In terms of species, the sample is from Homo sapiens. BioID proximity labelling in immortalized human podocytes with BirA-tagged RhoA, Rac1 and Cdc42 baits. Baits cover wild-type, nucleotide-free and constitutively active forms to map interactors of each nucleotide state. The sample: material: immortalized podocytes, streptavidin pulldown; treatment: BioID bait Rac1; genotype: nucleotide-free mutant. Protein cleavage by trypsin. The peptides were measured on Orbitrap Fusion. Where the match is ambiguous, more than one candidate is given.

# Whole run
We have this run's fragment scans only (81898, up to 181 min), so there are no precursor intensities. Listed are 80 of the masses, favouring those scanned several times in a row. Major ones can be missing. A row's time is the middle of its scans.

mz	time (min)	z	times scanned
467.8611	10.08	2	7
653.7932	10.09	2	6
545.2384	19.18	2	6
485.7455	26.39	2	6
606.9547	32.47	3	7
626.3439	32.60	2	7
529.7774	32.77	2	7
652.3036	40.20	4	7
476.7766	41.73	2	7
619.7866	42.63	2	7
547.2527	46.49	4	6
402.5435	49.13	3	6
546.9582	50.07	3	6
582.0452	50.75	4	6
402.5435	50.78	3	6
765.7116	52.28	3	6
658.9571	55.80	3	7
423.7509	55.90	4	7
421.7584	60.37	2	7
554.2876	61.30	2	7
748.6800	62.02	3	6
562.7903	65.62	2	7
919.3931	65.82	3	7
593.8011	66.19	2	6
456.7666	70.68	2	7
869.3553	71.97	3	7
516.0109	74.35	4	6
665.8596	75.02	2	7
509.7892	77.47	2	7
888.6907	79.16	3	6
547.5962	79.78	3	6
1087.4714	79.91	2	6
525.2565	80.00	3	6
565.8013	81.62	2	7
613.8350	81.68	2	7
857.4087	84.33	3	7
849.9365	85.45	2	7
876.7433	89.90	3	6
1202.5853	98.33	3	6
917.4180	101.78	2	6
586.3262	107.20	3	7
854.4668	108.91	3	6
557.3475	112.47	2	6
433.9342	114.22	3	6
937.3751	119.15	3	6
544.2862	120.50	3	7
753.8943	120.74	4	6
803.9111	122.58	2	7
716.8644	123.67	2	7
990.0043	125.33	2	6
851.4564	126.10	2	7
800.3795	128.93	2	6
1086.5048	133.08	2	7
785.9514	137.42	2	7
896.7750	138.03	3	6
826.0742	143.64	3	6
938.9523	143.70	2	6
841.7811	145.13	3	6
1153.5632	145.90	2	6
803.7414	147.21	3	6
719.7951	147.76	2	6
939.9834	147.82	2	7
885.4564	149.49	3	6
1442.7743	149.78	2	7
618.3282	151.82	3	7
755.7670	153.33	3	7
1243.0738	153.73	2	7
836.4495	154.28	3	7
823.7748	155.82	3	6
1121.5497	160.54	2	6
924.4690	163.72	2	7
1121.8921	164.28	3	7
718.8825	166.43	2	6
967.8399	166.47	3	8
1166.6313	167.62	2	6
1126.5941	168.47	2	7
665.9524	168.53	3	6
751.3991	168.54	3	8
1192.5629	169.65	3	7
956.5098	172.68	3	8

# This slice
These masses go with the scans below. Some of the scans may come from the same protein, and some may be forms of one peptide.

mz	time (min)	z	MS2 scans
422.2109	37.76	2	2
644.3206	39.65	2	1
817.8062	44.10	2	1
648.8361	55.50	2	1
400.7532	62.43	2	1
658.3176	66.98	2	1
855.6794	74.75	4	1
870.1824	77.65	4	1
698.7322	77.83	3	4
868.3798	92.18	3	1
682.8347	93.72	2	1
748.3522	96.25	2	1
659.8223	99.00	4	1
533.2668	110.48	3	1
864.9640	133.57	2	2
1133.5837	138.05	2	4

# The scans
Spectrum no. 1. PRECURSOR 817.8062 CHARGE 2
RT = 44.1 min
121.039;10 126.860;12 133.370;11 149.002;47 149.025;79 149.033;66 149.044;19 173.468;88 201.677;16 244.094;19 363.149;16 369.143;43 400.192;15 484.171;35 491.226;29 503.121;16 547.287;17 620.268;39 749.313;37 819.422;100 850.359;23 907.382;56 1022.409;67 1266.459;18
Matched peaks: 491.226 [y4], 620.268 [y5 +E], 749.313 [y6 +E], 850.359 [y7 +T], 907.382 [y8 +G], 1022.409 [y9 +D], 369.143 [b3 +[Gln->pyro-Glu]-QEQ], 484.171 [b4 +D]
Interpretation: [Gln->pyro-Glu]-QEQDEDGTEEDNSR
Confidence: confident, 99%
From: Partitioning defective 3 homolog (PARD3, Q8TEW0)

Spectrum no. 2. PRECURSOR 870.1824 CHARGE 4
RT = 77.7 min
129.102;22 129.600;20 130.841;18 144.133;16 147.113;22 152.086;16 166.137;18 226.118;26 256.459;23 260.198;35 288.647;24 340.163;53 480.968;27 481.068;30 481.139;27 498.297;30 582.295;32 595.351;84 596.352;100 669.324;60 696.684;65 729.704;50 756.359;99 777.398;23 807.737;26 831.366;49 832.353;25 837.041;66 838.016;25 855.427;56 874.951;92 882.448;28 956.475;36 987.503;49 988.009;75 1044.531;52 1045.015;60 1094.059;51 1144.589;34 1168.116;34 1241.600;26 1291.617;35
Matched peaks: 147.113 [y1 +K], 582.295 [y5], 669.324 [y6 +S], 756.359 [y7 +S], 855.427 [y8 +V], 956.475 [y9 +T], 1291.617 [y12 +FST], 874.951 [b18^2], 987.503 [b20^2 +PQ], 1044.531 [b21^2 +N], 696.684 [b21^3], 1094.059 [b22^2 +V], 729.704 [b22^3], 807.737 [b24^3 +FS], 129.102 [y1-H2O], 340.163 [internal PQN], 988.009 [b20^2 M+1]
Interpretation: LPHSAHPSGK[Carboxymethyl]PPSAPASAPQNVFSTTVSSGYNTK
Confidence: doubtful, 30%
From: Partitioning defective 3 homolog (PARD3, Q8TEW0), if the peptide is right

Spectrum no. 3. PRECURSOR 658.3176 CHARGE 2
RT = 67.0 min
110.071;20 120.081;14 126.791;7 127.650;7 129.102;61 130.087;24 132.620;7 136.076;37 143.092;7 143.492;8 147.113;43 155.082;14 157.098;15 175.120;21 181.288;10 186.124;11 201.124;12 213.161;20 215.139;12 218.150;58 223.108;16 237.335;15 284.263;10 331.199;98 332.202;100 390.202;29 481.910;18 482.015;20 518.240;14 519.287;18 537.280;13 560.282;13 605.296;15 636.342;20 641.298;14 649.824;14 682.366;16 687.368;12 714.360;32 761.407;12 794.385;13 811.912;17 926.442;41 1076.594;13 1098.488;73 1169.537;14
Matched peaks: 147.113 [y1 +K], 218.150 [y2 +A], 390.202 [y4 +GD], 518.240 [b4], 714.360 [b6 +PV], 926.442 [b8 +PD], 1098.488 [b10 +GD], 1169.537 [b11 +A], 129.102 [y1-H2O], 130.087 [y1-NH3], 201.124 [y2-NH3], 794.385 [b7-NH3], 120.081 [imm F]
Interpretation: [Formyl]-FEGRPVPDGDAK
Confidence: doubtful, 35%
From: SH3 and PX domain-containing protein 2B (SH3PXD2B, A1X283), if the peptide is right

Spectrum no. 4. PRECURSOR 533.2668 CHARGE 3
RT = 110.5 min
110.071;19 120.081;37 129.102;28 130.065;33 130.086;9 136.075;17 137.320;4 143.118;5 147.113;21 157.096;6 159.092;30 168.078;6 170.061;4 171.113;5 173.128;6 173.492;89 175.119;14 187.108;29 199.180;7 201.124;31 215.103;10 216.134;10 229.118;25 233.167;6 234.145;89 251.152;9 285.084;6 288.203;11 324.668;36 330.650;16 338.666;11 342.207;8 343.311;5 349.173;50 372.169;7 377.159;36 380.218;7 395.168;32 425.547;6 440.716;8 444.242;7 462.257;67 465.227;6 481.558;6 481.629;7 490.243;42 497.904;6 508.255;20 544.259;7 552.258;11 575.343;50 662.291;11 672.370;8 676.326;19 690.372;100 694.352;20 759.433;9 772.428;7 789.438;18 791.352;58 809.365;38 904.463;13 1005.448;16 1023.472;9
Matched peaks: 147.113 [y1 +K], 234.145 [y2 +S], 349.173 [y3 +D], 462.257 [y4 +L], 575.343 [y5 +L], 690.372 [y6 +D], 789.438 [y7 +V], 904.463 [y8 +D], 395.168 [b3 +EQH], 508.255 [b4 +L], 809.365 [b6 +WD], 129.102 [y1-H2O], 130.086 [y1-NH3], 216.134 [y2-H2O], 444.242 [y4-H2O], 377.159 [b3-H2O], 490.243 [b4-H2O], 676.326 [b5-H2O], 338.666 [b5-H2O^2], 791.352 [b6-H2O], 1005.448 [b8-H2O], 187.108 [internal DV-CO], 201.124 [internal DL-CO], 215.103 [internal DV], 229.118 [internal DL], 251.152 [internal HL], 552.258 [internal HLWD], 110.071 [imm H], 159.092 [imm W]
Interpretation: EQHLWDVDLLDSK
Confidence: confident, 99%
From: Rho GTPase-activating protein 7 (DLC1, Q96QB1)

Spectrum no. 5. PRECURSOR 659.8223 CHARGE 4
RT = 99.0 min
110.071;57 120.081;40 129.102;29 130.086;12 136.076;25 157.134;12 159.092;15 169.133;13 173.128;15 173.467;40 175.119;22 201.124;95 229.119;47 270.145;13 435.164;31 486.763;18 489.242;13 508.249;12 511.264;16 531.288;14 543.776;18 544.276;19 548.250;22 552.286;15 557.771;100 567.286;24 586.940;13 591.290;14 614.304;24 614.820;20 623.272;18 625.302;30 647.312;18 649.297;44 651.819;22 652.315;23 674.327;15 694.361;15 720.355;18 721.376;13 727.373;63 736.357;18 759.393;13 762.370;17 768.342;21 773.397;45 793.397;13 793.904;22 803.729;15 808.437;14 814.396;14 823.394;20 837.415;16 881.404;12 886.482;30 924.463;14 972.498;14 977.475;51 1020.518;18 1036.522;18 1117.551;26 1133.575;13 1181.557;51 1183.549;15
Matched peaks: 508.249 [y4], 623.272 [y5 +D], 736.357 [y6 +L], 823.394 [y7 +S], 1181.557 [y10 +PNF], 591.290 [y10^2], 837.415 [y14^2], 229.119 [b2 +VE], 129.102 [y1-H2O], 130.086 [y1-NH3], 759.393 [y7-CH4SO], 1117.551 [y10-CH4SO], 201.124 [a2], 110.071 [imm H], 120.081 [imm F]
Interpretation: VEPVGHADTGLEHIPNFSLDDM[Oxidation]VK
Confidence: fairly confident, 90%
From: Partitioning defective 3 homolog (PARD3, Q8TEW0)

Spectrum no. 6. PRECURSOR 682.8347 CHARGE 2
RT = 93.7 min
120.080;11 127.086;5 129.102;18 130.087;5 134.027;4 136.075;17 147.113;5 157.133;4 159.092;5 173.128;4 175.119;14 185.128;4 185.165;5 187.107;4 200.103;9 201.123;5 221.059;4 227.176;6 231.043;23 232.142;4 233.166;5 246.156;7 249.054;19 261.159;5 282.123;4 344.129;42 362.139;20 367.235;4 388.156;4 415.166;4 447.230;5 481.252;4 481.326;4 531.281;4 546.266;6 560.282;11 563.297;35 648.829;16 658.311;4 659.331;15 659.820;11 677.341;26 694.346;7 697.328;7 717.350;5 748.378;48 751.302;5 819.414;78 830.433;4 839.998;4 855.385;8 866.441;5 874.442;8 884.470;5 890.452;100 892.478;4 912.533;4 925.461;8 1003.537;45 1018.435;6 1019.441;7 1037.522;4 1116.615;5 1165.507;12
Matched peaks: 175.119 [y1 +R], 232.142 [y2 +G], 563.297 [y5 +PAY], 677.341 [y6 +N], 748.378 [y7 +A], 819.414 [y8 +A], 890.452 [y9 +A], 1003.537 [y10 +L], 1116.615 [y11 +I], 249.054 [b2 +C[Carboxymethyl]S], 362.139 [b3 +I], 546.266 [b5 +LA], 231.043 [b2-H2O], 344.129 [b3-H2O], 134.027 [a1], 221.059 [a2], 157.133 [internal LA-CO], 173.128 [internal SI-CO], 185.128 [internal LA], 201.123 [internal SI], 227.176 [internal IL], 136.075 [imm Y]
Interpretation: C[Carboxymethyl]SILAAANPAYGR
Confidence: confident, 99%
From: DNA replication licensing factor MCM7 (MCM7, P33993)

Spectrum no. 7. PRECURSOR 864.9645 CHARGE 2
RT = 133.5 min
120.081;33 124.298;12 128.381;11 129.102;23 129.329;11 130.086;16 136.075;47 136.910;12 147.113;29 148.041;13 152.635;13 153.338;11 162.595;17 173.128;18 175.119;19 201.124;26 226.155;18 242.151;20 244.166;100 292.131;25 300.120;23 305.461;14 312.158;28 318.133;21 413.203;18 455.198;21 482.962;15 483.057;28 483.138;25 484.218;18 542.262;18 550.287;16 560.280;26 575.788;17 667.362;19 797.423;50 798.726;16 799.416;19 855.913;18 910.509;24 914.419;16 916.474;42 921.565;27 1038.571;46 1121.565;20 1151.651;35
Matched peaks: 147.113 [y1 +K], 244.166 [y2 +P], 797.423 [y6], 910.509 [y7 +I], 1038.571 [y8 +Q], 1151.651 [y9 +L], 201.124 [b2 +LS], 129.102 [y1-H2O], 130.086 [y1-NH3], 226.155 [y2-H2O], 799.416 [y13-H2O^2], 312.158 [b3-H2O], 413.203 [b4-H2O], 560.280 [b5-H2O], 173.128 [a2], 242.151 [internal LQ], 292.131 [internal YQ], 300.120 [internal SET-H2O], 318.133 [internal SET], 455.198 [internal YQY], 120.081 [imm F], 136.075 [imm Y]
Interpretation: LSETFLQIYQYVPK
Confidence: confident, 99%
From: Rho GTPase-activating protein 7 (DLC1, Q96QB1)

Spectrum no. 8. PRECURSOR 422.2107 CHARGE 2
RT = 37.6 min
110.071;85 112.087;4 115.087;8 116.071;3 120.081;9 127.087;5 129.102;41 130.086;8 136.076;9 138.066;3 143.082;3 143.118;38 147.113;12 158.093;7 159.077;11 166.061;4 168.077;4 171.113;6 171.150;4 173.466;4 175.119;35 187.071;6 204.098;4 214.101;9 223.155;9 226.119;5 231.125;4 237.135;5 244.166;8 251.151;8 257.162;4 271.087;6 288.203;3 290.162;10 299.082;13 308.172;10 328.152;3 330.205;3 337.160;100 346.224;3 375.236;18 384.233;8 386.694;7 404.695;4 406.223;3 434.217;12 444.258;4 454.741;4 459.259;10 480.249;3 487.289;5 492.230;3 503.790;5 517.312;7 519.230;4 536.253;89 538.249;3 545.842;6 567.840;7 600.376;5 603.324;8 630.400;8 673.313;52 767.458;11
Matched peaks: 175.119 [y1 +R], 375.236 [y3 +TV], 536.253 [y4 +C[Carboxymethyl]], 673.313 [y5 +H], 337.160 [y5^2], 386.694 [y6^2 +V], 171.113 [b2 +AV], 308.172 [b3 +H], 158.093 [y1-NH3], 257.162 [y2-NH3], 519.230 [y4-NH3], 328.152 [y5-H2O^2], 290.162 [b3-H2O], 143.118 [a2], 237.135 [internal VH], 271.087 [internal HC[Carboxymethyl]-CO], 299.082 [internal HC[Carboxymethyl]], 110.071 [imm H], 112.087 [imm R-NH3]
Interpretation: AVHC[Carboxymethyl]TVR
Confidence: confident, 98%
From: Large ribosomal subunit protein uL5 (RPL11, P62913)

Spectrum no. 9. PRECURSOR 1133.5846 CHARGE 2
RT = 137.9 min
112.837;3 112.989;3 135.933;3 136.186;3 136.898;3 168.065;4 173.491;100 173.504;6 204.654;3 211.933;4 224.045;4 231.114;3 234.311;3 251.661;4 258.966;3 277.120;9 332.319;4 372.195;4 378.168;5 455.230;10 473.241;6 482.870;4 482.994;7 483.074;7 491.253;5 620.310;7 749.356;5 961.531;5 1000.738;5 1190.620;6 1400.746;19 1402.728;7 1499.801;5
Matched peaks: 961.531 [y11], 1400.746 [y15], 1499.801 [y16 +V], 277.120 [b2 +EF], 491.253 [b4 +LT], 1190.620 [b10], 372.195 [b3-H2O], 473.241 [b4-H2O], 620.310 [b5-H2O], 749.356 [b6-H2O], 378.168 [internal TFE]
Interpretation: EFLTFEVPLNDSGSAGLGVSVK
Confidence: fairly confident, 90%
From: Partitioning defective 3 homolog (PARD3, Q8TEW0)

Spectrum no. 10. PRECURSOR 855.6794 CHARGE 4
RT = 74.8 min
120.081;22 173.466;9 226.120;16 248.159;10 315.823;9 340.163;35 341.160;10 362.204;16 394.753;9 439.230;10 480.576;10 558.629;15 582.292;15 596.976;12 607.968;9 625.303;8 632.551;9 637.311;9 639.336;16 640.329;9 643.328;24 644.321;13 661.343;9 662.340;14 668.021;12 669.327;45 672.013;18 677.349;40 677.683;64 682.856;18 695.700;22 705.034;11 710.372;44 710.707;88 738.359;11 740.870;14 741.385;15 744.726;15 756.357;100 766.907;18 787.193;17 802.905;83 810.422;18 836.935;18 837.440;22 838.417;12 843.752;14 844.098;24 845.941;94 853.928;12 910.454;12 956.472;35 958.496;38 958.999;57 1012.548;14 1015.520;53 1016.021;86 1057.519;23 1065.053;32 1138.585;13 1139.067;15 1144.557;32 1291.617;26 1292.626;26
Matched peaks: 248.159 [y2 +TK], 362.204 [y3 +N], 582.292 [y5 +GY], 669.327 [y6 +S], 756.357 [y7 +S], 956.472 [y9 +TV], 1057.519 [y10 +T], 1144.557 [y11 +S], 1291.617 [y12 +F], 643.328 [b6], 1012.548 [b10], 682.856 [b14^2], 766.907 [b16^2 +PA], 810.422 [b17^2 +S], 845.941 [b18^2 +A], 958.496 [b20^2 +PQ], 639.336 [b20^3], 1015.520 [b21^2 +N], 677.349 [b21^3], 1065.053 [b22^2 +V], 710.372 [b22^3], 1138.585 [b23^2 +F], 637.311 [y12-H2O^2], 836.935 [b18-H2O^2], 837.440 [b18-NH3^2], 226.120 [internal PQ], 340.163 [internal PQN], 439.230 [internal PQNV], 120.081 [imm F], 677.683 [b21^3 M+1], 710.707 [b22^3 M+1], 958.999 [b20^2 M+1], 1016.021 [b21^2 M+1], 1292.626 [y12 M+1]
Interpretation: LPHSAHPSGKPPSAPASAPQNVFSTTVSSGYNTK
Confidence: confident, 99%
From: Partitioning defective 3 homolog (PARD3, Q8TEW0)

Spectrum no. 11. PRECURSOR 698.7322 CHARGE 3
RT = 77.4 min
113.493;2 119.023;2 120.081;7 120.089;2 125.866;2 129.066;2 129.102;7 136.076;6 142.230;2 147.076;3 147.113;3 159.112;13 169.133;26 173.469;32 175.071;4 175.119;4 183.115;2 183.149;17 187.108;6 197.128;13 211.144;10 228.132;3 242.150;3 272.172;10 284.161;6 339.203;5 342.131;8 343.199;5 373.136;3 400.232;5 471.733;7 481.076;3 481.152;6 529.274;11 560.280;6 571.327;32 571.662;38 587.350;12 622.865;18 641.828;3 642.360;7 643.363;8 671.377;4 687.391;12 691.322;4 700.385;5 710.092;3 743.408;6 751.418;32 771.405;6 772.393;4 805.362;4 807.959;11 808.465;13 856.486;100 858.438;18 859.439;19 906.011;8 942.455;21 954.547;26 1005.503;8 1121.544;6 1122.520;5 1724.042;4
Matched peaks: 175.119 [y1 +R], 272.172 [y2 +P], 587.350 [y10^2], 622.865 [y11^2 +A], 687.391 [y12^2 +E], 751.418 [y13^2 +Q], 807.959 [y14^2 +L], 856.486 [y15^2 +P], 906.011 [y16^2 +V], 954.547 [y17^2 +P], 187.108 [b2 +SV], 284.161 [b3 +P], 159.112 [a2], 339.203 [internal PLQ], 808.465 [y14^2 M+1]
Interpretation: SVPVPLQEAPQQRPVVPPR
Confidence: confident, 99%
From: SH3 and PX domain-containing protein 2B (SH3PXD2B, A1X283)

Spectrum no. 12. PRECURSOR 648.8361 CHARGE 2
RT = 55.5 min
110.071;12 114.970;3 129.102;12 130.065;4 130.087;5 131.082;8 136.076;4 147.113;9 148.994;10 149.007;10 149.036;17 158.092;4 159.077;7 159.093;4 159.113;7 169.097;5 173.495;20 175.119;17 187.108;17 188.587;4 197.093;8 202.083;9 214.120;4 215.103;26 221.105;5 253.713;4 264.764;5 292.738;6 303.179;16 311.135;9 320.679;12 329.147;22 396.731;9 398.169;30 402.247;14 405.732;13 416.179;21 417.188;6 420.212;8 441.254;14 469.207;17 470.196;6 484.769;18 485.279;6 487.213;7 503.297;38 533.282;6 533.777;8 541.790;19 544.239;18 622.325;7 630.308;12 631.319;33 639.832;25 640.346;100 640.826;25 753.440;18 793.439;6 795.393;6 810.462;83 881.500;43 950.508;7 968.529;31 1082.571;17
Matched peaks: 175.119 [y1 +R], 303.179 [y2 +Q], 402.247 [y3 +V], 503.297 [y4 +T], 640.346 [y5 +H], 753.440 [y6 +L], 810.462 [y7 +G], 405.732 [y7^2], 881.500 [y8 +A], 441.254 [y8^2], 968.529 [y9 +S], 484.769 [y9^2], 1082.571 [y10 +N], 541.790 [y10^2], 215.103 [b2 +[Formyl]-SV], 329.147 [b3 +N], 416.179 [b4 +S], 487.213 [b5 +A], 544.239 [b6 +G], 158.092 [y1-NH3], 485.279 [y4-H2O], 793.439 [y7-NH3], 396.731 [y7-H2O^2], 950.508 [y9-H2O], 533.282 [y10-NH3^2], 197.093 [b2-H2O], 311.135 [b3-H2O], 398.169 [b4-H2O], 469.207 [b5-H2O], 470.196 [b5-NH3], 187.108 [a2], 639.832 [precursor-H2O^2], 131.082 [internal SA-CO], 159.077 [internal SA], 202.083 [internal NS], 214.120 [internal VN], 110.071 [imm H]
Interpretation: [Formyl]-SVNSAGLHTVQR
Confidence: fairly confident, 85%
From: Partitioning defective 3 homolog (PARD3, Q8TEW0)

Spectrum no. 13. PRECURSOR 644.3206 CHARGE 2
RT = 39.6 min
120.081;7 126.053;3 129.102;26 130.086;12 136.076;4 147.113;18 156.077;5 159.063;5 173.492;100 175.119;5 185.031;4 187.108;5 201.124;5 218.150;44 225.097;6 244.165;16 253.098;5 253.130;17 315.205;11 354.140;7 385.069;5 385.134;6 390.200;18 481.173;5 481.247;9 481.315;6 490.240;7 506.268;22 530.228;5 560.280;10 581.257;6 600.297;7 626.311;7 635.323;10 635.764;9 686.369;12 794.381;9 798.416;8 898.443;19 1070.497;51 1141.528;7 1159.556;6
Matched peaks: 147.113 [y1 +K], 218.150 [y2 +A], 390.200 [y4 +GD], 506.268 [y10^2], 490.240 [b4], 686.369 [b6 +PV], 898.443 [b8 +PD], 1070.497 [b10 +GD], 1141.528 [b11 +A], 129.102 [y1-H2O], 130.086 [y1-NH3], 201.124 [y2-NH3], 635.323 [precursor-H2O^2], 385.134 [internal PDGD], 581.257 [internal PVPDGD], 120.081 [imm F]
Interpretation: FEGRPVPDGDAK
Confidence: confident, 99%
From: SH3 and PX domain-containing protein 2B (SH3PXD2B, A1X283)

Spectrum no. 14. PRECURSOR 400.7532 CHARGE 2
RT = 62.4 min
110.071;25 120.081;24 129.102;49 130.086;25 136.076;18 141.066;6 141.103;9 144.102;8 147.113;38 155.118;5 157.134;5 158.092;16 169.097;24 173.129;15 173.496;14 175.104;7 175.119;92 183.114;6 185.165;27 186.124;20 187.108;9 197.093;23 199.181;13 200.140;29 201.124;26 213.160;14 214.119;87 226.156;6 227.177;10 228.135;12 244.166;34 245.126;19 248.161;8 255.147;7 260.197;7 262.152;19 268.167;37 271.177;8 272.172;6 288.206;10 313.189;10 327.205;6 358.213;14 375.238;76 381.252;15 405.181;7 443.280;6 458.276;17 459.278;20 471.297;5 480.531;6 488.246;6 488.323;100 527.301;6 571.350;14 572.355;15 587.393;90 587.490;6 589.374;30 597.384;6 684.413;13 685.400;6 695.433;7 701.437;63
Matched peaks: 175.119 [y1 +R], 262.152 [y2 +S], 375.238 [y3 +L], 488.323 [y4 +L], 587.393 [y5 +V], 701.437 [y6 +N], 214.119 [b2 +VN], 313.189 [b3 +V], 158.092 [y1-NH3], 245.126 [y2-NH3], 358.213 [y3-NH3], 471.297 [y4-NH3], 684.413 [y6-NH3], 197.093 [b2-NH3], 186.124 [a2], 173.129 [internal LS-CO], 183.114 [internal LS-H2O], 185.165 [internal VL-CO], 199.181 [internal LL-CO], 201.124 [internal LS], 213.160 [internal VL], 227.177 [internal LL], 327.205 [internal NVL]
Interpretation: VNVLLSR
Confidence: confident, 99%
From: Rho GTPase-activating protein 7 (DLC1, Q96QB1)

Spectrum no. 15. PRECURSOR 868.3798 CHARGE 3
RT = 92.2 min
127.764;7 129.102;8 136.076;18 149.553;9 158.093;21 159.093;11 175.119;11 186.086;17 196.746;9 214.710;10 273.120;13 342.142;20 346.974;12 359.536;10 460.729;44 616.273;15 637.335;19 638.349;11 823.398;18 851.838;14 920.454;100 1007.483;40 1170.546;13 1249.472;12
Matched peaks: 637.335 [y6], 823.398 [y8 +GE], 920.454 [y9 +P], 460.729 [y9^2], 1007.483 [y10 +S], 1170.546 [y11 +Y], 186.086 [b2 +NA], 273.120 [b3 +S], 129.102 [y1-H2O], 342.142 [b4-H2O], 158.093 [a2], 616.273 [internal PGEGFQ], 136.076 [imm Y], 159.093 [imm W]
Interpretation: NASSVSQDSWEQNYSPGEGFQSAK
Confidence: fairly confident, 90%
From: Partitioning defective 3 homolog (PARD3, Q8TEW0)

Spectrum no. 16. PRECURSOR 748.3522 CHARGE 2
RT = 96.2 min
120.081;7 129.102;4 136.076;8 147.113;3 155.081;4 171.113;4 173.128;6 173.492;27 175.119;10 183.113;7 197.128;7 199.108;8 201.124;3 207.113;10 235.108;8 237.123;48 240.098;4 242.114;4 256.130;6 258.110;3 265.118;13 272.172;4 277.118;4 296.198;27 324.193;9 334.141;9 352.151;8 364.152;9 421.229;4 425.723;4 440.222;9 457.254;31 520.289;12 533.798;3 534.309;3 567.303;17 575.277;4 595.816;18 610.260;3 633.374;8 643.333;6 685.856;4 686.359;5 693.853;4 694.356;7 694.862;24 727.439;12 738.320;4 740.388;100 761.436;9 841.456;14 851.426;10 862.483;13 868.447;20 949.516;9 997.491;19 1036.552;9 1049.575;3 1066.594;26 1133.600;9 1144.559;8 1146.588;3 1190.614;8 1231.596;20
Matched peaks: 175.119 [y1 +R], 457.254 [y4 +PNA], 643.333 [y5 +W], 740.388 [y6 +P], 868.447 [y7 +Q], 997.491 [y8 +E], 1144.559 [y9 +F], 1231.596 [y10 +S], 265.118 [b2 +TY], 352.151 [b3 +S], 440.222 [y4-NH3], 851.426 [y7-NH3], 334.141 [b3-H2O], 610.260 [b5-H2O], 738.320 [b6-H2O], 237.123 [a2], 207.113 [internal SF-CO], 235.108 [internal SF], 240.098 [internal EQ-H2O], 258.110 [internal EQ], 277.118 [internal FE], 364.152 [internal SFE], 120.081 [imm F], 136.076 [imm Y]
Interpretation: TYSFEQPWPNAR
Confidence: confident, 99%
From: Partitioning defective 3 homolog (PARD3, Q8TEW0)

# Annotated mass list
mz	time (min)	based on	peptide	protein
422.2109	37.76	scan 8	AVHC[Carboxymethyl]TVR	RPL11
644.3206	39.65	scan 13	FEGRPVPDGDAK	SH3PXD2B
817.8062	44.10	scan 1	[Gln->pyro-Glu]-QEQDEDGTEEDNSR	PARD3
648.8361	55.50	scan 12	[Formyl]-SVNSAGLHTVQR	PARD3
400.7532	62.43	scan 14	VNVLLSR	DLC1
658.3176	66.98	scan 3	[Formyl]-FEGRPVPDGDAK (only a guess)	SH3PXD2B, if the peptide is right
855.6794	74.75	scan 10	LPHSAHPSGKPPSAPASAPQNVFSTTVSSGYNTK	PARD3
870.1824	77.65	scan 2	LPHSAHPSGK[Carboxymethyl]PPSAPASAPQNVFSTTVSSGYNTK (only a guess)	PARD3, if the peptide is right
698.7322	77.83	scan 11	SVPVPLQEAPQQRPVVPPR	SH3PXD2B
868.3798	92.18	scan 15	NASSVSQDSWEQNYSPGEGFQSAK	PARD3
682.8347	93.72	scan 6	C[Carboxymethyl]SILAAANPAYGR	MCM7
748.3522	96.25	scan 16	TYSFEQPWPNAR	PARD3
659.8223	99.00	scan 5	VEPVGHADTGLEHIPNFSLDDM[Oxidation]VK	PARD3
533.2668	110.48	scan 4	EQHLWDVDLLDSK	DLC1
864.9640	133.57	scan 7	LSETFLQIYQYVPK	DLC1
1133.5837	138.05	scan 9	EFLTFEVPLNDSGSAGLGVSVK	PARD3

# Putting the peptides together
- Scans 1, 5, 9, 10, 12, 15 and 16: 7 peptides of Partitioning defective 3 homolog (PARD3, Q8TEW0). These scans cover residues 236-273, 393-404, 421-454, 585-606, 1176-1187 and 1231-1254 of its 1356 residues. Scan 2 may belong here too.
- Scans 4, 7 and 14: 3 peptides of Rho GTPase-activating protein 7 (DLC1, Q96QB1). These scans cover residues 1166-1179, 1388-1400 and 1461-1467 of its 1528 residues.
- Scans 11 and 13: 2 peptides of SH3 and PX domain-containing protein 2B (SH3PXD2B, A1X283). These scans cover residues 325-336 and 742-760 of its 911 residues. Scan 3 may belong here too.